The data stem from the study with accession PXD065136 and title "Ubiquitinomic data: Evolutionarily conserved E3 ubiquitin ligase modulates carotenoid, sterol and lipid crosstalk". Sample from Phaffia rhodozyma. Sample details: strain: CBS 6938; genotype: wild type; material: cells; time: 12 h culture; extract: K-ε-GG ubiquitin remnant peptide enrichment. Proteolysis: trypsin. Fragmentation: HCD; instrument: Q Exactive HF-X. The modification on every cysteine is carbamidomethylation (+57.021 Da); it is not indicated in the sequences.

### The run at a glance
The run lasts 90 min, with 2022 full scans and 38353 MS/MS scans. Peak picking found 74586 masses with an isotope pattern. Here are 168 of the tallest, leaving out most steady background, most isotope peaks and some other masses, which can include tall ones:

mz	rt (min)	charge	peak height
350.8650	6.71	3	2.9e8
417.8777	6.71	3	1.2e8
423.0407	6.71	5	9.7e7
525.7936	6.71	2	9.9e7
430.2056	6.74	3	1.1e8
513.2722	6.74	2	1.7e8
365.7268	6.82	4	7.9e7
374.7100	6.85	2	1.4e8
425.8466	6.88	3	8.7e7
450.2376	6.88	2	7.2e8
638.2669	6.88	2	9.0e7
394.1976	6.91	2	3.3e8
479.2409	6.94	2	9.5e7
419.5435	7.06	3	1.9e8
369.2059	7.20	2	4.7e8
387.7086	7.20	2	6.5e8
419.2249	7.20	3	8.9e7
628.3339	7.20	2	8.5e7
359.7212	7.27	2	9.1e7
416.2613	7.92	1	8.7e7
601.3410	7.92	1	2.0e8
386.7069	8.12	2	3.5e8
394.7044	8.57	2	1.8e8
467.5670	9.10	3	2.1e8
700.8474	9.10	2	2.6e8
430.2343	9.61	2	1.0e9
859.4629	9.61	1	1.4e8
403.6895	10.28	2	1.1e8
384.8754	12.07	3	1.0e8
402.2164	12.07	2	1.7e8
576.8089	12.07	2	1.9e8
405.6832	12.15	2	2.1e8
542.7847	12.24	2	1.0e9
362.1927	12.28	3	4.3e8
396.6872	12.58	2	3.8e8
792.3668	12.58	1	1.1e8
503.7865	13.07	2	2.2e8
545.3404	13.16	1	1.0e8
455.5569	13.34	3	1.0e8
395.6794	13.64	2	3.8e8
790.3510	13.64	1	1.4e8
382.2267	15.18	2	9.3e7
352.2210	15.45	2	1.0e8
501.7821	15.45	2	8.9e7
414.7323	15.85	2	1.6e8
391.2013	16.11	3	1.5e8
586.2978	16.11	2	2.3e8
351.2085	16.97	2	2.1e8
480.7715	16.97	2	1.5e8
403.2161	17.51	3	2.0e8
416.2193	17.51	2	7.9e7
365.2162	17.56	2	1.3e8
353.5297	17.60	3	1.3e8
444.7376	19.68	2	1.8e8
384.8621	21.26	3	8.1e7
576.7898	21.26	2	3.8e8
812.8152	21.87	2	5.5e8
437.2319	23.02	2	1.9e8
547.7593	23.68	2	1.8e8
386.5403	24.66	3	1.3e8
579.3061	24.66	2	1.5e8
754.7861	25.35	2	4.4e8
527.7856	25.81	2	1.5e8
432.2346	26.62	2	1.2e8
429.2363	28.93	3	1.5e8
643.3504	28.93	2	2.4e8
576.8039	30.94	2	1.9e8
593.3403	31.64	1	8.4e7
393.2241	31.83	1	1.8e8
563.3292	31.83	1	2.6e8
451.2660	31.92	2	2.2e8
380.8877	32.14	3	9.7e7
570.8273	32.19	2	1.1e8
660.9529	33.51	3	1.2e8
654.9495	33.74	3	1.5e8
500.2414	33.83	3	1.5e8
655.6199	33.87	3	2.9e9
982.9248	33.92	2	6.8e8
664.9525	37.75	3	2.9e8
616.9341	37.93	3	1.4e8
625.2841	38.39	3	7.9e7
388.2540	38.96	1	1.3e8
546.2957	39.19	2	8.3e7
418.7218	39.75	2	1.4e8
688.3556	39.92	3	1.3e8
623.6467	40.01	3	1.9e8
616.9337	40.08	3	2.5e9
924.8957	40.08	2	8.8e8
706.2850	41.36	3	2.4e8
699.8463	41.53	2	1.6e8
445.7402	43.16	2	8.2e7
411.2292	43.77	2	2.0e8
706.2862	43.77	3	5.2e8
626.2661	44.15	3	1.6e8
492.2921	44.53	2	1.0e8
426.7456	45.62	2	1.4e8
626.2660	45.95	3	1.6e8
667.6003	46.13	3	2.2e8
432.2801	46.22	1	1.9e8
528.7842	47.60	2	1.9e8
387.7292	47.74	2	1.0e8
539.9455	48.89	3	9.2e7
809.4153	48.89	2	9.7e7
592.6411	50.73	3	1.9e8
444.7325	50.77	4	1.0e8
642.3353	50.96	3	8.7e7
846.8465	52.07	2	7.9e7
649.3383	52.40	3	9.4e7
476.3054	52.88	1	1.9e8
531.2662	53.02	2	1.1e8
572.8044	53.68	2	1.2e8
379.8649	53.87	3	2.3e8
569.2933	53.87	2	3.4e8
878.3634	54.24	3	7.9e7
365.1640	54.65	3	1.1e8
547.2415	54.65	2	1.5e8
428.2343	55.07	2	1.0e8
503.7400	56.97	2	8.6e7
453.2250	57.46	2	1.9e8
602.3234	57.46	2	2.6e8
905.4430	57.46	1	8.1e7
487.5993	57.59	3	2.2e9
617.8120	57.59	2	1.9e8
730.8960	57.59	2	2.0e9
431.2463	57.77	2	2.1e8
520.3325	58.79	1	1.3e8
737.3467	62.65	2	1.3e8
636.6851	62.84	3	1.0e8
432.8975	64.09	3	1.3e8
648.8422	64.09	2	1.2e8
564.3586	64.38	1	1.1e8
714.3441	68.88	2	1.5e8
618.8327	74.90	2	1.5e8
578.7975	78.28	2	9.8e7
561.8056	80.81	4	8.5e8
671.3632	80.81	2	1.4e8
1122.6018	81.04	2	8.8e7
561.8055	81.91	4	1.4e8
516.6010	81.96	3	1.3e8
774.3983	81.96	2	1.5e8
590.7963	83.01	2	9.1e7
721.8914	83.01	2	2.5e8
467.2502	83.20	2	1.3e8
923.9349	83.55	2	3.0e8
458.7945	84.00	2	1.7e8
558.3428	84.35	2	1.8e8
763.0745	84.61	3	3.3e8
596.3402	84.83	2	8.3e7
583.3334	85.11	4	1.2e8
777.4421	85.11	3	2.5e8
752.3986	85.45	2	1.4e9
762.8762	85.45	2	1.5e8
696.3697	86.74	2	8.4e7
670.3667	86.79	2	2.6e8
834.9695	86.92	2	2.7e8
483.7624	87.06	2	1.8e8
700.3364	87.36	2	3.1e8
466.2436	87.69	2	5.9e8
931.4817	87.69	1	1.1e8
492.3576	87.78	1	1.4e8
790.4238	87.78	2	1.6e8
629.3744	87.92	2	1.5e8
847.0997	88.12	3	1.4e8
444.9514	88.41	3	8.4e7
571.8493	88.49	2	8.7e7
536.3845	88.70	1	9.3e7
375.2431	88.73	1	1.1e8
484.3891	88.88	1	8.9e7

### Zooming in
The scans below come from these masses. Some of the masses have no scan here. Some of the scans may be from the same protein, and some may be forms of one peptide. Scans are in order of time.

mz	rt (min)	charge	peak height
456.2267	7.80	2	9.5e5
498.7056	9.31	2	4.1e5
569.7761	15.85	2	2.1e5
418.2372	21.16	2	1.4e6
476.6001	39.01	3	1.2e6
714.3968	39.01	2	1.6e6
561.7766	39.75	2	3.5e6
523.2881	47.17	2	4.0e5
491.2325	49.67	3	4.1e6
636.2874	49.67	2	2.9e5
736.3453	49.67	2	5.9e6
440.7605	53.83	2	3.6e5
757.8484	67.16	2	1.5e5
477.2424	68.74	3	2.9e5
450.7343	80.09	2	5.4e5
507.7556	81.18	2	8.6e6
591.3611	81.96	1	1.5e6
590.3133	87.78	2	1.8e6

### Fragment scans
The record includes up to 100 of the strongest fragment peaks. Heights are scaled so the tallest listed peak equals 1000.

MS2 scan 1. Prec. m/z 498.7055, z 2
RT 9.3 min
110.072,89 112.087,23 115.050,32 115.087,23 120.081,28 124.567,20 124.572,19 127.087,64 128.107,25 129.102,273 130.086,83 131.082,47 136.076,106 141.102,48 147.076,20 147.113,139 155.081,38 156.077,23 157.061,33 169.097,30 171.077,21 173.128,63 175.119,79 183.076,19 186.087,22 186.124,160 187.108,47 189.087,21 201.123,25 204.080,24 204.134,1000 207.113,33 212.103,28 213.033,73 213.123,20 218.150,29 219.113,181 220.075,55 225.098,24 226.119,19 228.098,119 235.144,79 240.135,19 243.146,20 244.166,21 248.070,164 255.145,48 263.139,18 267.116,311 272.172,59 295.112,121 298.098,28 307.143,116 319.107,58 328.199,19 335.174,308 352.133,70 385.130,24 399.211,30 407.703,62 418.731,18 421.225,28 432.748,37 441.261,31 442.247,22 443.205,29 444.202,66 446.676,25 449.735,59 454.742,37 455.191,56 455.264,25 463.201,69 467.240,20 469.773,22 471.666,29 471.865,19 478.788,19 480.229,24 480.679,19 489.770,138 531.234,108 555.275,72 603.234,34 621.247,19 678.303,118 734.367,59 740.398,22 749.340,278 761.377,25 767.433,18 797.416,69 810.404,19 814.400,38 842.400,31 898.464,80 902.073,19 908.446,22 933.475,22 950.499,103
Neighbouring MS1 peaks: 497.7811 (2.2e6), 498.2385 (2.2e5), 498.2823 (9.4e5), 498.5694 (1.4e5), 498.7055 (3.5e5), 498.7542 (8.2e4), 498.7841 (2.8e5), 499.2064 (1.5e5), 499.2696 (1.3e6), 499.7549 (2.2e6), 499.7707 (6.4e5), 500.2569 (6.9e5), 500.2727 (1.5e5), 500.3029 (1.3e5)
Labelled peaks: y6 (749.340) | y1-H2O (129.102) | b2 (248.070) | y1 (147.113) | y5 (678.303) | y2 (307.143) | y4 (531.234) | H immonium (110.072) | y1-NH3 (130.086) | y3 (444.202) | b3 (319.107) | y7^2 (455.191) | a2 (220.075) | int. AFSH (443.205) | F immonium (120.081) | y7-NH3^2 (446.676) | int. SHC (385.130)
Call: SCAFSHCK (0.99)
Source protein: CLASP N-terminal domain (A0A0F7SGI0, Phaffia rhodozyma)

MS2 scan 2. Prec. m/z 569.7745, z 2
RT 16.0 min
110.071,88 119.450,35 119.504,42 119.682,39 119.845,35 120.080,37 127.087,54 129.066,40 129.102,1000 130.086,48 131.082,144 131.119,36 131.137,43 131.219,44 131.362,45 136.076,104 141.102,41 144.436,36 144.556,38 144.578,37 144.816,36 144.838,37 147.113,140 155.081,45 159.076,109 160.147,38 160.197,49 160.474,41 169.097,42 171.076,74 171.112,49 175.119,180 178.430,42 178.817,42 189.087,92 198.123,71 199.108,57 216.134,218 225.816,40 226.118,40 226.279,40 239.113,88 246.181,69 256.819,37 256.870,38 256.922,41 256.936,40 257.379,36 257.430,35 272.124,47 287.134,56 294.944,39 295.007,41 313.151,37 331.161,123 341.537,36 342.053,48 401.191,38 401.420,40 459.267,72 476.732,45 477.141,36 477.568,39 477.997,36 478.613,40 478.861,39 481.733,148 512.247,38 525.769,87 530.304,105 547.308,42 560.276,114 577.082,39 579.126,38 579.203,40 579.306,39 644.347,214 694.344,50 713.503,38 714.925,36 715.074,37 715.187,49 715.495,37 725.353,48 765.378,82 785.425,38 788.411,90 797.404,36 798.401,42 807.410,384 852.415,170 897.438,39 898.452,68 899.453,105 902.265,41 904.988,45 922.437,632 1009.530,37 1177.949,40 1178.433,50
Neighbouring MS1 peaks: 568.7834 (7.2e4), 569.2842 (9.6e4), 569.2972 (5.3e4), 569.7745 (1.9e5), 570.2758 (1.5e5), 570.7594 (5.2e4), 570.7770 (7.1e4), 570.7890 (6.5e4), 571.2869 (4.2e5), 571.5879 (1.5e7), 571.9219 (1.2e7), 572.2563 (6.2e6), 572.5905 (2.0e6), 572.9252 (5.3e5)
Labelled peaks: y1-H2O (129.102) | y8 (852.415) | y9-H2O^2 (481.733) | a2 (131.082) | y1 (147.113) | b2 (159.076) | y8-CH4SO (788.411) | y7 (765.378) | y2 (246.181) | b3 (287.134) | y6 (694.344) | y1-NH3 (130.086) | y5 (547.308)
Call: SAQSAM(+15.99)DSVVK (0.90)
Source protein: Mitochondrial F1F0-ATP synthase, subunit g/ATP20 (A0A0F7SHX1, Phaffia rhodozyma)

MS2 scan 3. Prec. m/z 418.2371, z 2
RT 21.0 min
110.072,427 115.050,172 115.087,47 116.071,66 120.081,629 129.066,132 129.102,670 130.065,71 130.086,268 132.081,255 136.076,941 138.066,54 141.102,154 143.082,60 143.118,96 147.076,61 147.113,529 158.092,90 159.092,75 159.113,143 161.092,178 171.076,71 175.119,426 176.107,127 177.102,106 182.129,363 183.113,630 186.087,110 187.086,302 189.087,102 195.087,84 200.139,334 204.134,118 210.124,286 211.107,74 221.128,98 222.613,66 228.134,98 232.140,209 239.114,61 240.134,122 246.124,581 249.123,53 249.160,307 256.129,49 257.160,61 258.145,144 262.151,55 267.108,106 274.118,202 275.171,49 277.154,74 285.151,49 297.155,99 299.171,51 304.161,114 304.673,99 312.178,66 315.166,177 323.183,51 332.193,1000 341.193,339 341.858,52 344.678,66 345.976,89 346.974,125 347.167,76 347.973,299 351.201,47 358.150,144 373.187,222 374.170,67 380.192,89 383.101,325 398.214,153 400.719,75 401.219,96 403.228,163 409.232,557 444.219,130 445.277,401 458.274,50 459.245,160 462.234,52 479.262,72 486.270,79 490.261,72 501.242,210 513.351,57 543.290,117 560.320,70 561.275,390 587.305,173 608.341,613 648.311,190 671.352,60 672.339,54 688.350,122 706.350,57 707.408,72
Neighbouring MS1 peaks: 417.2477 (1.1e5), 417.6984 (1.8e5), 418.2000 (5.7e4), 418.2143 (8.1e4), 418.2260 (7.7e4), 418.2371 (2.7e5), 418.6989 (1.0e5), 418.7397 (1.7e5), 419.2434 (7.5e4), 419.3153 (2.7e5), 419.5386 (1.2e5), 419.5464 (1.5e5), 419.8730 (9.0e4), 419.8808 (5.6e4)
Labelled peaks: y3 (332.193) | Y immonium (136.076) | y1-H2O (129.102) | y5 (608.341) | precursor-H2O^2 (409.232) | y1 (147.113) | y4 (445.277) | a2 (200.139) | b2-H2O (210.124) | y1-NH3 (130.086) | b3-H2O (373.187) | y3-NH3 (315.166) | y2-NH3 (258.145) | b5-H2O (543.290) | y5^2 (304.673) | b2 (228.134) | b4-H2O (486.270) | b2-NH3 (211.107) | y6 (707.408) | b3-NH3 (374.170) | y2-H2O (257.160) | b6-H2O (671.352) | b6-NH3 (672.339) | int. YIGQ (462.234) | int. IGQ (299.171) | y2 (275.171)
Call: QVYIGQK (0.99)
Source protein: Mitochondrial F1F0-ATP synthase, subunit g/ATP20 (A0A0F7SHX1, Phaffia rhodozyma)

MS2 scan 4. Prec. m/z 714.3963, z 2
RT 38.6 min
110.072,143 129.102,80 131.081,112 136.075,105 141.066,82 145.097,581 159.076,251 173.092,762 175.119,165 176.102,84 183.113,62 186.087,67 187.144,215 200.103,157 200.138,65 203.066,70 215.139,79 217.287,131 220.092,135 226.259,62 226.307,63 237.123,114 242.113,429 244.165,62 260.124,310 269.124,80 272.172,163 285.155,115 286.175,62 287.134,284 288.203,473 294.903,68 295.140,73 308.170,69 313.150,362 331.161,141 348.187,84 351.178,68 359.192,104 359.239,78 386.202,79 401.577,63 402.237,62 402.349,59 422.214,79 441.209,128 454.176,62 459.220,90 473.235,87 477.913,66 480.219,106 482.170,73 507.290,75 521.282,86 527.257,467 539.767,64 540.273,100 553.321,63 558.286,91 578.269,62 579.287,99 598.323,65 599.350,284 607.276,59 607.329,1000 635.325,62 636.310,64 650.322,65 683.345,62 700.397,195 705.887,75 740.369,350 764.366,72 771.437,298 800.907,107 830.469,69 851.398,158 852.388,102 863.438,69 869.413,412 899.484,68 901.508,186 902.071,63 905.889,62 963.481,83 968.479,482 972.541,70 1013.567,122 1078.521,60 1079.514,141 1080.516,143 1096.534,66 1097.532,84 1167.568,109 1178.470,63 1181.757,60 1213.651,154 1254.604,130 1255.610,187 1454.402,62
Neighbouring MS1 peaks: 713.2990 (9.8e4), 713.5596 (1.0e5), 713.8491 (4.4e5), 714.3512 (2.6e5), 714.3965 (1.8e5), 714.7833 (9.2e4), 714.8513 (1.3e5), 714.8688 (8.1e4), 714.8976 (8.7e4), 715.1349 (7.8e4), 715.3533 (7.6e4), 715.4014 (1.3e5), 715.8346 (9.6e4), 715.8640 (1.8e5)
Labelled peaks: y12^2 (607.329) | a2 (187.144) | y8 (901.508) | y12 (1213.651) | y10-H2O^2 (521.282) | y1-H2O (129.102) | b2 (215.139) | precursor-NH3^2 (705.887) | y9 (972.541) | y7 (830.469) | b7 (598.323) | y2 (244.165)
Call: TLPGSAAETSIRPK (0.90)
Source protein: CLASP N-terminal domain (A0A0F7SGI0, Phaffia rhodozyma)

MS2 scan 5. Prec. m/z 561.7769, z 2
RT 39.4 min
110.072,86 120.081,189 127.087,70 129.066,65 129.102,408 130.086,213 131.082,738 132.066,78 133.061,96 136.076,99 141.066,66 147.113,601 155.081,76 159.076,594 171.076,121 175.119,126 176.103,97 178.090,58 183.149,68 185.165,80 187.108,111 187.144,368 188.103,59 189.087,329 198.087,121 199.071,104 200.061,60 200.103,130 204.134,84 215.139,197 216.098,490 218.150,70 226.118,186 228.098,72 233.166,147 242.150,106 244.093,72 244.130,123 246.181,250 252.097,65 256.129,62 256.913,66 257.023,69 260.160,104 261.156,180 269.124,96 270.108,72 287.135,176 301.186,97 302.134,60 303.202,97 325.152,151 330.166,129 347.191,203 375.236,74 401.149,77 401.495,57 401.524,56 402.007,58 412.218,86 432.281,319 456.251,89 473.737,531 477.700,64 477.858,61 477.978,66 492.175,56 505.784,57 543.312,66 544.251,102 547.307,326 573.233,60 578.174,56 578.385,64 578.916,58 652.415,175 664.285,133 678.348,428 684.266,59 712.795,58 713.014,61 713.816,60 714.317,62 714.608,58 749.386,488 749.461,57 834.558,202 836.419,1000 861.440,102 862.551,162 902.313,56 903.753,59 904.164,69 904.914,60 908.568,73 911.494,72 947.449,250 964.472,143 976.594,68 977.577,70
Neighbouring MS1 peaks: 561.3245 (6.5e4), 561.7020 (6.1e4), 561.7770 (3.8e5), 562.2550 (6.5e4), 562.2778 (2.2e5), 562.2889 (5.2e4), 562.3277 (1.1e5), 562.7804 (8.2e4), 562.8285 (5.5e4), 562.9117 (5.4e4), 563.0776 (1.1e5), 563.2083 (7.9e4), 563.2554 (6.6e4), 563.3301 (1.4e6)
Compared with scan 2, the neutral mass is about 16.00 Da lighter. The peaks in common include that scan's b2, b3, y1, y2 and y5. Moved by the same mass: that scan's y6 to 678.348, y7 to 749.386, y8 to 836.419.
Labelled peaks: y8 (836.419) | a2 (131.082) | y1 (147.113) | b2 (159.076) | y9-H2O^2 (473.737) | int. QS (216.098) | y7 (749.386) | y6 (678.348) | y1-H2O (129.102) | y5 (547.307) | y4 (432.281) | y9-NH3 (947.449) | y2 (246.181) | y1-NH3 (130.086) | b3 (287.135) | y9 (964.472) | int. AQ (200.103) | int. QS-H2O (198.087) | int. SV (187.108) | b3-H2O (269.124) | b3-NH3 (270.108) | b2-H2O (141.066) | int. DSV (302.134) | int. QS-CO (188.103)
Call: SAQSAMDSVVK (0.99)
Source protein: Mitochondrial F1F0-ATP synthase, subunit g/ATP20 (A0A0F7SHX1, Phaffia rhodozyma)

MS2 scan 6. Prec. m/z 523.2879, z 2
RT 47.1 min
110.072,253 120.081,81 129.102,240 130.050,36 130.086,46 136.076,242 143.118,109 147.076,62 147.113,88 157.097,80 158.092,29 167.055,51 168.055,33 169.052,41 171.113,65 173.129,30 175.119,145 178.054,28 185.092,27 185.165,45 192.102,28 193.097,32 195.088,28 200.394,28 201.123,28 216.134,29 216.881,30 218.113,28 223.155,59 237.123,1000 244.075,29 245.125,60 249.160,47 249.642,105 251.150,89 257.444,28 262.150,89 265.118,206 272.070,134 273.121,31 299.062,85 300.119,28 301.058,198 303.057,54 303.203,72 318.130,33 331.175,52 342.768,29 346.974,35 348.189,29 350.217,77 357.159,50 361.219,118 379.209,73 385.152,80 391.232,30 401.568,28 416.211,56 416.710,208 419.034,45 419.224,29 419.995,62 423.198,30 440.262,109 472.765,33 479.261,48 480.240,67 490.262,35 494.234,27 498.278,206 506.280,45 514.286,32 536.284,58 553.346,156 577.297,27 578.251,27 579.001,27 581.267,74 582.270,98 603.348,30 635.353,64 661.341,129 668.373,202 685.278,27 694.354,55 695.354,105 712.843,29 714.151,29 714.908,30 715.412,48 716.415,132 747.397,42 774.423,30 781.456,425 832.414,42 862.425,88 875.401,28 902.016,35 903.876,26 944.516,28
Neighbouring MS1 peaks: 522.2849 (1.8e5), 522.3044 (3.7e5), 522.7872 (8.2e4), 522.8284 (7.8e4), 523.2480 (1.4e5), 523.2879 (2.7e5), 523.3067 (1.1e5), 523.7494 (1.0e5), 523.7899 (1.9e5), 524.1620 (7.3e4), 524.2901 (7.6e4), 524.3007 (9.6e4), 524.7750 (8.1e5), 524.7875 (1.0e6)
Labelled peaks: a2 (237.123) | y7 (781.456) | H immonium (110.072) | Y immonium (136.076) | y1-H2O (129.102) | b2 (265.118) | y6 (668.373) | y5 (553.346) | y4 (440.262) | y1 (147.113) | y3 (303.203) | int. LDIH (479.261) | y1-NH3 (130.086) | y8^2 (472.765) | precursor-H2O^2 (514.286) | int. DIHG (423.198) | y7^2 (391.232) | y8 (944.516)
Call: TYLDIHGVK (0.99)
Source protein: CLASP N-terminal domain (A0A0F7SGI0, Phaffia rhodozyma)

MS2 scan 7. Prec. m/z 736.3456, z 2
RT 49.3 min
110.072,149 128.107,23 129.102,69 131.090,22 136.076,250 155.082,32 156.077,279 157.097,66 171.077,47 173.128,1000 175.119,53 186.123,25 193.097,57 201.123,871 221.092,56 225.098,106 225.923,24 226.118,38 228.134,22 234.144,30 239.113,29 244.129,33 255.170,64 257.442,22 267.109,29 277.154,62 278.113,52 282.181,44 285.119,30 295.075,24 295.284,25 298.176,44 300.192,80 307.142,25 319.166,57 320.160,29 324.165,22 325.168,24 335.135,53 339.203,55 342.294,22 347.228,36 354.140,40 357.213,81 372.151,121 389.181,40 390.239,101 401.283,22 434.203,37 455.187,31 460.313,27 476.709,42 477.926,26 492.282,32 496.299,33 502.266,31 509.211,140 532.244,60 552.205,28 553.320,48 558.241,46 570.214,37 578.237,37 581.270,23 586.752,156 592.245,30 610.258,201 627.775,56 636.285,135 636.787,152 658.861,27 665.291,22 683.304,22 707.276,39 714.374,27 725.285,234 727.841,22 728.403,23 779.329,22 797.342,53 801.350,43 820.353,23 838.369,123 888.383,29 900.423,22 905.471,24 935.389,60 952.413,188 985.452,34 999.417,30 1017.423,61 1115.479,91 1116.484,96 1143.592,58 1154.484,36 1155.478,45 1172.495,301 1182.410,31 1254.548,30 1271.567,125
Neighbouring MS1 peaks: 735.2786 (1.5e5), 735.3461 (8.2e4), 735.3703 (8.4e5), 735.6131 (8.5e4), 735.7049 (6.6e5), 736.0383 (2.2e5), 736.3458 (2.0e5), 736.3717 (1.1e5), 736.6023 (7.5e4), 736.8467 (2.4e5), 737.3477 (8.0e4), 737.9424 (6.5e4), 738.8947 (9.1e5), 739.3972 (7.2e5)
Labelled peaks: a2 (173.128) | b2 (201.123) | y10 (1172.495) | y1 (156.077) | Y immonium (136.076) | y6 (725.285) | y5 (610.258) | y8 (952.413) | y10^2 (586.752) | y11^2 M+1 (636.787) | H immonium (110.072) | y4 (509.211) | y11^2 (636.285) | y11 (1271.567) | y7 (838.369) | y3 (372.151) | int. HS (225.098) | y9 M+1 (1116.484) | y9 (1115.479) | b4 (357.213) | b3 (300.192) | int. VG-CO (129.102) | int. VG (157.097) | y8-NH3 (935.389) | int. GY-CO (193.097) | y11-NH3^2 (627.775) | int. GY (221.092) | b4-H2O (339.203) | int. GYN (335.135) | int. YN (278.113) | y9^2 (558.241) | y10-NH3 (1155.478) | b3-H2O (282.181) | y8^2 (476.709) | y3-H2O (354.140) | y6-H2O (707.276) | int. VGYN (434.203) | y10-NH3^2 (578.237) | y10-H2O (1154.484) | int. THSE (455.187) | b5-H2O (502.266) | y2 (285.119) | y11-NH3 (1254.548) | y5-H2O (592.245) | int. TH (239.113) | y2-H2O (267.109) | int. VGY (320.160) | y7-H2O (820.353) | int. NL (228.134)
Call: SIVGYNLDTHSEH (0.99)
Source protein: Mitochondrial F1F0-ATP synthase, subunit g/ATP20 (A0A0F7SHX1, Phaffia rhodozyma)

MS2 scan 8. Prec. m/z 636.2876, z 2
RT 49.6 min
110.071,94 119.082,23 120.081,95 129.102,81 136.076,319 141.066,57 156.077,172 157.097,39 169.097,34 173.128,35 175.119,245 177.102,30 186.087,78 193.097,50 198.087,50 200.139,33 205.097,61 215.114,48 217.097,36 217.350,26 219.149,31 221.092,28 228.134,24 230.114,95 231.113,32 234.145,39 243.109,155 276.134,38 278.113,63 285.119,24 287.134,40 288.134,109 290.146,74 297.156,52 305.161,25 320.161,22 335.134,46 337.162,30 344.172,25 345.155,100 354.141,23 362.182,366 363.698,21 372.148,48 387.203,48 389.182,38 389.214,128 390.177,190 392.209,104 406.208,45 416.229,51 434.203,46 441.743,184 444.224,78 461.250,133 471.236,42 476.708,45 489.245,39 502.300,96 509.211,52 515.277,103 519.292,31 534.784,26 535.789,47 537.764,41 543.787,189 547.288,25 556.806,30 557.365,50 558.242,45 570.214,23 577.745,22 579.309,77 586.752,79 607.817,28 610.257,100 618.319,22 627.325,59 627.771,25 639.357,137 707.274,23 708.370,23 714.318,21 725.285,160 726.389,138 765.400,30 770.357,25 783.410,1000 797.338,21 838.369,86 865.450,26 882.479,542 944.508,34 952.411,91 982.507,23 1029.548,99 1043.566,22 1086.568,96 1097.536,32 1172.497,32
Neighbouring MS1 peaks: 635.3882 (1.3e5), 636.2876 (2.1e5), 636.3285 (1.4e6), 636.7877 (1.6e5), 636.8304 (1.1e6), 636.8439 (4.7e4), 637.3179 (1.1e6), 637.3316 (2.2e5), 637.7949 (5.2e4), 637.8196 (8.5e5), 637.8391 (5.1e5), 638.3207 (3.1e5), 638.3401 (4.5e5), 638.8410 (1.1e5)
Against scan 7, the neutral mass is about 200.12 Da lighter. The two peak together, so the shorter may have broken off the longer in the ion source. Shared peaks include that scan's y5, y6, y7, y8, y8^2, y9^2, y10 and y10^2. Moved by the same mass: scan 7's b4 to 157.097 (b2 here).
Labelled peaks: Y immonium (136.076) | y1 (156.077) | y6 (725.285) | y5 (610.257) | H immonium (110.071) | y8 (952.411) | y7 (838.369) | a2 (129.102) | y10^2 (586.752) | y4 (509.211) | y3 (372.148) | int. GYN (335.134) | b4 (434.203) | a4 (406.208) | y8^2 (476.708) | y9^2 (558.242) | b2 (157.097) | y10 (1172.497) | a5 (519.292) | b5 (547.288) | precursor-NH3^2 (627.771) | y2 (285.119) | y6-H2O (707.274) | y3-H2O (354.141) | y10-H2O^2 (577.745) | b3 (320.161)
Call: VGYNLDTHSEH (0.99)
Source protein: Mitochondrial F1F0-ATP synthase, subunit g/ATP20 (A0A0F7SHX1, Phaffia rhodozyma)

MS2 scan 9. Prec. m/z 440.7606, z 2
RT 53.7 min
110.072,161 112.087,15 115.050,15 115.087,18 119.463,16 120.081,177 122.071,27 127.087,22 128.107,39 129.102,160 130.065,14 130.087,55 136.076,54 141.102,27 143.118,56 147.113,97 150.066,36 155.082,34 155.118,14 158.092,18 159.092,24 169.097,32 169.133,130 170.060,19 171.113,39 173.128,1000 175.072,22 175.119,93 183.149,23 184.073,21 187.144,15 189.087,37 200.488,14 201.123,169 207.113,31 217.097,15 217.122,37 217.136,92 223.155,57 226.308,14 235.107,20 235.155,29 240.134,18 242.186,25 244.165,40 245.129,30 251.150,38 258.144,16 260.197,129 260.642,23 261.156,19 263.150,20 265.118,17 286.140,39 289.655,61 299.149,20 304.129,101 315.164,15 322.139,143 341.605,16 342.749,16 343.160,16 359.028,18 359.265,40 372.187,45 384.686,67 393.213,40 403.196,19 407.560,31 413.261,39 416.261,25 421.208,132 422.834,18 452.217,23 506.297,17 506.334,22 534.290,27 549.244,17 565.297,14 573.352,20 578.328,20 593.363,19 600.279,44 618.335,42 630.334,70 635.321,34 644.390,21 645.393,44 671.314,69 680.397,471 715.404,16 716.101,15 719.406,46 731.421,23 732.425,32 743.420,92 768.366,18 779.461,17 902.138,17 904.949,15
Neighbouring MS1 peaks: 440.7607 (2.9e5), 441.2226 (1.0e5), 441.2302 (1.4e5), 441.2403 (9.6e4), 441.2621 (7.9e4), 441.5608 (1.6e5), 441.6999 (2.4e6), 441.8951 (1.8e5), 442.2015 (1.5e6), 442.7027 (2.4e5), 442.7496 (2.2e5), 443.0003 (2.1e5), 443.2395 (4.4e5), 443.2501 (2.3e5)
Labelled peaks: a2 (173.128) | y6 (680.397) | F immonium (120.081) | b2 (201.123) | y1-H2O (129.102) | int. SSF (322.139) | int. VSSF (421.208) | y2 (260.197) | int. SSF-H2O (304.129) | y1 (147.113) | y1-NH3 (130.087) | y3 (359.265) | y2-H2O (242.186) | y4 (506.334) | y5 (593.363) | y7 (779.461)
Call: TVSSFVLK (0.99)
Source protein: CLASP N-terminal domain (A0A0F7SGI0, Phaffia rhodozyma)

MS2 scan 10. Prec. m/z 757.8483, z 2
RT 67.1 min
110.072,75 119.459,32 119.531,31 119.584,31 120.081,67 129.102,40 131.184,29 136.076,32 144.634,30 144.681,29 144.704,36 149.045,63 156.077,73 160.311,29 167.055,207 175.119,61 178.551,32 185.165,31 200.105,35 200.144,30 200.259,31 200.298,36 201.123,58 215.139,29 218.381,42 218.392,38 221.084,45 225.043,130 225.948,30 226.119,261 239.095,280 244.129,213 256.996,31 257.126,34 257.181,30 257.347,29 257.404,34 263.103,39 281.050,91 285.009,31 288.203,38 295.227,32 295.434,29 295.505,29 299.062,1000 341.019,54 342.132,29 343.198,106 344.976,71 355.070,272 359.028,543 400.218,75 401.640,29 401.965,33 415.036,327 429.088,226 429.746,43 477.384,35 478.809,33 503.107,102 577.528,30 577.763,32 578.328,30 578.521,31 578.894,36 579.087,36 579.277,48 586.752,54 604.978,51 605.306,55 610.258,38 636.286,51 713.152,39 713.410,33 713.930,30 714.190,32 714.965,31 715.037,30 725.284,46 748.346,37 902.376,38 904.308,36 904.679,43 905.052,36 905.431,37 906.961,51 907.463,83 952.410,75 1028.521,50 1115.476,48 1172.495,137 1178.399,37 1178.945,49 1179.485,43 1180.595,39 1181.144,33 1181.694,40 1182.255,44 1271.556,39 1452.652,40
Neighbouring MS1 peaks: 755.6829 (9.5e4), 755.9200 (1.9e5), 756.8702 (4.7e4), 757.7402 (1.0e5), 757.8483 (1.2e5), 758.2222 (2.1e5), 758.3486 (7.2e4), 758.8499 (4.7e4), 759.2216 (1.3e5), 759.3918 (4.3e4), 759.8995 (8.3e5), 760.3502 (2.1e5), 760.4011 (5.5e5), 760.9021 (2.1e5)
Relative to scan 7, the neutral mass is about 43.01 Da heavier. Recurring here: scan 7's y5, y6, y8, y9, y10, y10^2, y11 and y11^2. Shifted by that mass: that scan's b2 to 244.129, b3 to 343.198, b4 to 400.218.
Labelled peaks: b2-H2O (226.119) | b2 (244.129) | y10 (1172.495) | b3 (343.198) | y8 (952.410) | H immonium (110.072) | b4 (400.218) | y1 (156.077) | y10^2 (586.752) | y11^2 (636.286) | y9 (1115.476) | y6 (725.284) | y11 (1271.556) | y5 (610.258) | b8 (905.431) | Y immonium (136.076)
Call: (+43.01)-SIVGYNLDTHSEH (0.80)
Source protein: Mitochondrial F1F0-ATP synthase, subunit g/ATP20 (A0A0F7SHX1, Phaffia rhodozyma), if the peptide is right

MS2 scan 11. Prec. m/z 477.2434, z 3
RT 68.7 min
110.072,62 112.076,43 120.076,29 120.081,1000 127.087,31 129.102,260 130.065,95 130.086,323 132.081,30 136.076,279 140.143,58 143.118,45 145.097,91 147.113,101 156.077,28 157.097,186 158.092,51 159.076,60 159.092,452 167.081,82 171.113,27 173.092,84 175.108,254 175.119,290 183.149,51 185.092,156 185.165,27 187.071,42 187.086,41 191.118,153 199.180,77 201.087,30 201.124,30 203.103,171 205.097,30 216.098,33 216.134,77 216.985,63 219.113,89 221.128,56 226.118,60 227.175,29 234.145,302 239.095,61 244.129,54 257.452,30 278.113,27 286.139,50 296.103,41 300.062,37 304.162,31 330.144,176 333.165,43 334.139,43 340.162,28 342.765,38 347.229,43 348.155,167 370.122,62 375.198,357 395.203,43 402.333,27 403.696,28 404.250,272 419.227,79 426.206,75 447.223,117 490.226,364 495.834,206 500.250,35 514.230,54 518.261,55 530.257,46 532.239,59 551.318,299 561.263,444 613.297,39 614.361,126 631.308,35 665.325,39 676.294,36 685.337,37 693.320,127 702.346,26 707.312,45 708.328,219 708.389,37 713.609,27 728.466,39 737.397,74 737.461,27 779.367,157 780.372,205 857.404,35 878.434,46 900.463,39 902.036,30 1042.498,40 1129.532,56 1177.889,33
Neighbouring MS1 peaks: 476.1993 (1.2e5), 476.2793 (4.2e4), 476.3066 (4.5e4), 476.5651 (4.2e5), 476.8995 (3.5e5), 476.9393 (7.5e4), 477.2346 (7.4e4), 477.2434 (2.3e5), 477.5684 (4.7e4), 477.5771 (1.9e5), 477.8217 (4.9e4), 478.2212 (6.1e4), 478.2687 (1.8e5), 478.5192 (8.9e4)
Labelled peaks: F immonium (120.081) | W immonium (159.092) | y1-NH3 (130.086) | y2 (234.145) | y5 (551.318) | Y immonium (136.076) | y4 (404.250) | y1-H2O (129.102) | b6 (693.320) | y1 (147.113) | a2 (145.097) | b2 (173.092) | y2-H2O (216.134) | y6 (737.397) | b5 (530.257) | y3 (347.229) | a6 (665.325) | y7 (900.463) | b6-NH3 (676.294)
Call: ATDKNYWFGISK (0.98)
Source protein: Mitochondrial F1F0-ATP synthase, subunit g/ATP20 (A0A0F7SHX1, Phaffia rhodozyma)

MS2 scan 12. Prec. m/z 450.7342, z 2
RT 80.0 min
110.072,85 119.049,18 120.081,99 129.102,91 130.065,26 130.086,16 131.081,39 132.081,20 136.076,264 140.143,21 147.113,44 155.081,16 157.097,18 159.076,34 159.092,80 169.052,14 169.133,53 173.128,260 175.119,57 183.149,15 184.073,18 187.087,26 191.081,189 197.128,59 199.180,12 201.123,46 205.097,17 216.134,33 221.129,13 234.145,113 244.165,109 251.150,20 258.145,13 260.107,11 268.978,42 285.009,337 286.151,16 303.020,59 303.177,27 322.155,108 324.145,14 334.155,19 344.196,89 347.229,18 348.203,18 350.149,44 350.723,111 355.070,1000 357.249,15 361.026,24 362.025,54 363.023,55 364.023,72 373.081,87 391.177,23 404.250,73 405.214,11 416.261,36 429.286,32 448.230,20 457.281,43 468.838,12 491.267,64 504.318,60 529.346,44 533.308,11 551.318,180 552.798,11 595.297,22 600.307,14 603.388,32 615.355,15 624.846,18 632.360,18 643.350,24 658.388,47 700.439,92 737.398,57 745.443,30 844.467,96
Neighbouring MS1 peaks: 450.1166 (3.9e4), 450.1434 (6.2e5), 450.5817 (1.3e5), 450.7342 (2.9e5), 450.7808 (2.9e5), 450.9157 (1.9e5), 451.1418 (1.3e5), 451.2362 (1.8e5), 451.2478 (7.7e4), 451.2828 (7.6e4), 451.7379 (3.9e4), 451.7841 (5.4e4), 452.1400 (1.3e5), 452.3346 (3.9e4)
Against scan 11, the neutral mass is about 529.25 Da lighter. Shared peaks include that scan's y1, y2, y3, y4, y5 and y6.
Labelled peaks: Y immonium (136.076) | y5 (551.318) | y2 (234.145) | a2 (322.155) | F immonium (120.081) | y1-H2O (129.102) | W immonium (159.092) | y4 (404.250) | y6 (737.398) | b2 (350.149) | y1 (147.113) | y2-H2O (216.134) | int. WFG (391.177) | y3 (347.229) | y1-NH3 (130.086) | int. GIS (258.145) | int. FGIS (405.214) | y5-H2O (533.308)
Call: YWFGISK (0.95)
Source protein: Mitochondrial F1F0-ATP synthase, subunit g/ATP20 (A0A0F7SHX1, Phaffia rhodozyma)

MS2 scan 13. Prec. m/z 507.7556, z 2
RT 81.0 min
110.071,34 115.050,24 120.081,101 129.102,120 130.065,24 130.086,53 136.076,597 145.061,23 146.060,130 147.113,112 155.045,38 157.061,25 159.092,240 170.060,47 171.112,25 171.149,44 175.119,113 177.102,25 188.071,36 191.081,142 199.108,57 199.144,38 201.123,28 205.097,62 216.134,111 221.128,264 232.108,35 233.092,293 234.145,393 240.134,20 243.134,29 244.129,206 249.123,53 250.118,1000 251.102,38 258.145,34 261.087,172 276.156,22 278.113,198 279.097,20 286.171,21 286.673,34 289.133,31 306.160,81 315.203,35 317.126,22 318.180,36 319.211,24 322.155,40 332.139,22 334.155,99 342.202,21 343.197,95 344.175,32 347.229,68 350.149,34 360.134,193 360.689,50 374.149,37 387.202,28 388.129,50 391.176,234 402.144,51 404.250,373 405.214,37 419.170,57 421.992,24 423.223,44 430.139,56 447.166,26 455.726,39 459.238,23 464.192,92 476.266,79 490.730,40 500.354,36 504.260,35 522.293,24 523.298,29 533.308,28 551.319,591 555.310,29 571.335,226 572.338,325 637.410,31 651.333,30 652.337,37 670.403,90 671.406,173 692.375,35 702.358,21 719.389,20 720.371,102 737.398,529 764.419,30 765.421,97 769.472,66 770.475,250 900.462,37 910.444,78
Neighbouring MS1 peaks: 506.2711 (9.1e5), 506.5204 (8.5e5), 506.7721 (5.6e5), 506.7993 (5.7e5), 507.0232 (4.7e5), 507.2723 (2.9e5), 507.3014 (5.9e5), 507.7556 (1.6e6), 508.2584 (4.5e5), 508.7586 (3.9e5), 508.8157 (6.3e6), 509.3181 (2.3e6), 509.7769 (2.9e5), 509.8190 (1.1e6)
Against scan 12, this peptide measures about 114.04 Da heavier. Shared peaks include that scan's y1, y2, y3, y4, y5 and y6. Moved by the same mass: that scan's b2 to 464.192 (b3 here).
Labelled peaks: a2 (250.118) | Y immonium (136.076) | y5 (551.319) | y6 (737.398) | y2 (234.145) | y4 (404.250) | W immonium (159.092) | int. WFG (391.176) | b2 (278.113) | b2-NH3 (261.087) | y1-H2O (129.102) | y1 (147.113) | y2-H2O (216.134) | y6-NH3 (720.371) | F immonium (120.081) | int. WF (334.155) | b3 (464.192) | int. WF-CO (306.160) | y3 (347.229) | int. FG (205.097) | y1-NH3 (130.086) | y6-NH3^2 (360.689) | int. YW-CO (322.155) | int. FGIS (405.214) | y7 (900.462) | int. FGI (318.180) | int. WFGI (504.260) | int. YW (350.149) | int. GIS (258.145) | int. IS (201.123) | y5-H2O (533.308) | b3-NH3 (447.166) | int. FG-CO (177.102) | int. GI (171.112) | y6-H2O (719.389) | int. GIS-H2O (240.134)
Call: NYWFGISK (0.99)
Source protein: Mitochondrial F1F0-ATP synthase, subunit g/ATP20 (A0A0F7SHX1, Phaffia rhodozyma)
Probably mixed in: SGVVVPIWR, charge 2, m/z 506.80; its peaks: b2 (145.061) | y1 (175.119) | b3 (244.129) | b4 (343.197) | y4 (571.335) | y5 (670.403) | y6 (769.472)

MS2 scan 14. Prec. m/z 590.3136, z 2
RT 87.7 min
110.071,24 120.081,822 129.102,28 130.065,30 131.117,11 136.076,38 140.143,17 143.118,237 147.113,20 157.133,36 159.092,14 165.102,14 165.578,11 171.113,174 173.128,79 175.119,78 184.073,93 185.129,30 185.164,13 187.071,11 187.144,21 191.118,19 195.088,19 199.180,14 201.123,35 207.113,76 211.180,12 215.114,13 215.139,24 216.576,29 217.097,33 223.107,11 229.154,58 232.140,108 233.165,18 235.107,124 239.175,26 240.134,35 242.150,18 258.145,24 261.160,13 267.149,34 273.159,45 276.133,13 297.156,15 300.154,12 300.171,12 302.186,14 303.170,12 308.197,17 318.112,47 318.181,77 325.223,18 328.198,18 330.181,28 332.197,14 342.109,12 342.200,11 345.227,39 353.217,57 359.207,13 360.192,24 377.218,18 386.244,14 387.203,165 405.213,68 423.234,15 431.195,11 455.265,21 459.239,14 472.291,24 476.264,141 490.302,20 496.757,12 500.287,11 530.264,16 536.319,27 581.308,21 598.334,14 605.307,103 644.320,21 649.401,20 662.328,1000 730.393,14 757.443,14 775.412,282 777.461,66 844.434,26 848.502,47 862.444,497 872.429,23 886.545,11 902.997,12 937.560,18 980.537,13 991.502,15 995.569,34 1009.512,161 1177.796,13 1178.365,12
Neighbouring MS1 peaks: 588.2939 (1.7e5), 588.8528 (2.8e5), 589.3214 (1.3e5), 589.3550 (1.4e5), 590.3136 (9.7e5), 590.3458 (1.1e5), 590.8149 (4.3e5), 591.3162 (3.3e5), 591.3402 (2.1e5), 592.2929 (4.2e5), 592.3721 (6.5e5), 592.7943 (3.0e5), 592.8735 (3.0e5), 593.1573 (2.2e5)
Labelled peaks: y6 (662.328) | F immonium (120.081) | y8 (862.444) | y7 (775.412) | a2 (143.118) | b2 (171.113) | b4-H2O (387.203) | y9 (1009.512) | y4 (476.264) | int. FS (235.107) | y2 (232.140) | y5 (605.307) | int. SI-CO (173.128) | y1 (175.119) | b3 (318.181) | int. FS-CO (207.113) | b4 (405.213) | int. GEM (318.112) | y3 (345.227) | int. SIG-H2O (240.134) | int. SI (201.123) | int. FS-H2O (217.097) | y8-H2O (844.434) | int. SIG (258.145) | y6-H2O (644.320) | precursor-H2O^2 (581.308) | a4 (377.218) | y3-NH3 (328.198) | int. LF-CO (233.165) | y9-H2O (991.502) | y4-NH3 (459.239) | int. LF (261.160) | y2-NH3 (215.114) | int. IGE (300.154) | b3-H2O (300.171) | int. GE (187.071) | int. IGEM (431.195) | b5-H2O (500.287)
Call: GLFSIGEMIGR (0.99)
Source protein: Mitochondrial F1F0-ATP synthase, subunit g/ATP20 (A0A0F7SHX1, Phaffia rhodozyma)

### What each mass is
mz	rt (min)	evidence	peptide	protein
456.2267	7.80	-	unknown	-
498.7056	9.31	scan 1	SCAFSHCK	CLASP N-terminal domain (A0A0F7SGI0)
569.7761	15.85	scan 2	SAQSAM(+15.99)DSVVK	Mitochondrial F1F0-ATP synthase, subunit g/ATP20 (A0A0F7SHX1)
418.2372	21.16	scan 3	QVYIGQK	Mitochondrial F1F0-ATP synthase, subunit g/ATP20 (A0A0F7SHX1)
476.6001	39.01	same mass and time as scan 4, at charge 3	TLPGSAAETSIRPK	CLASP N-terminal domain (A0A0F7SGI0)
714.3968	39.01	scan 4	TLPGSAAETSIRPK	CLASP N-terminal domain (A0A0F7SGI0)
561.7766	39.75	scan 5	SAQSAMDSVVK	Mitochondrial F1F0-ATP synthase, subunit g/ATP20 (A0A0F7SHX1)
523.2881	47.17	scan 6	TYLDIHGVK	CLASP N-terminal domain (A0A0F7SGI0)
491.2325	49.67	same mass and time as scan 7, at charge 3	SIVGYNLDTHSEH	Mitochondrial F1F0-ATP synthase, subunit g/ATP20 (A0A0F7SHX1)
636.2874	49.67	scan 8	VGYNLDTHSEH	Mitochondrial F1F0-ATP synthase, subunit g/ATP20 (A0A0F7SHX1)
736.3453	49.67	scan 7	SIVGYNLDTHSEH	Mitochondrial F1F0-ATP synthase, subunit g/ATP20 (A0A0F7SHX1)
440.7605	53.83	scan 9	TVSSFVLK	CLASP N-terminal domain (A0A0F7SGI0)
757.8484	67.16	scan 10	(+43.01)-SIVGYNLDTHSEH (uncertain)	Mitochondrial F1F0-ATP synthase, subunit g/ATP20 (A0A0F7SHX1), if the peptide is right
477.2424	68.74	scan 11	ATDKNYWFGISK	Mitochondrial F1F0-ATP synthase, subunit g/ATP20 (A0A0F7SHX1)
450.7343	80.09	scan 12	YWFGISK	Mitochondrial F1F0-ATP synthase, subunit g/ATP20 (A0A0F7SHX1)
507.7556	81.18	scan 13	NYWFGISK	Mitochondrial F1F0-ATP synthase, subunit g/ATP20 (A0A0F7SHX1)
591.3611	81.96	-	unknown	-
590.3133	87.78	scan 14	GLFSIGEMIGR	Mitochondrial F1F0-ATP synthase, subunit g/ATP20 (A0A0F7SHX1)

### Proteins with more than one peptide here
- Scans 1, 4, 6 and 9: 4 peptides of CLASP N-terminal domain (A0A0F7SGI0, Phaffia rhodozyma). These scans cover residues 482-498, 753-766 and 899-906 of its 1226 residues.
- Scans 2, 3, 5, 7, 8, 11, 12, 13 and 14: 8 peptides of Mitochondrial F1F0-ATP synthase, subunit g/ATP20 (A0A0F7SHX1, Phaffia rhodozyma). These scans cover residues 35-45, 78-84, 105-116, 132-142 and 144-156 of its 156 residues. Scan 10 may belong here too.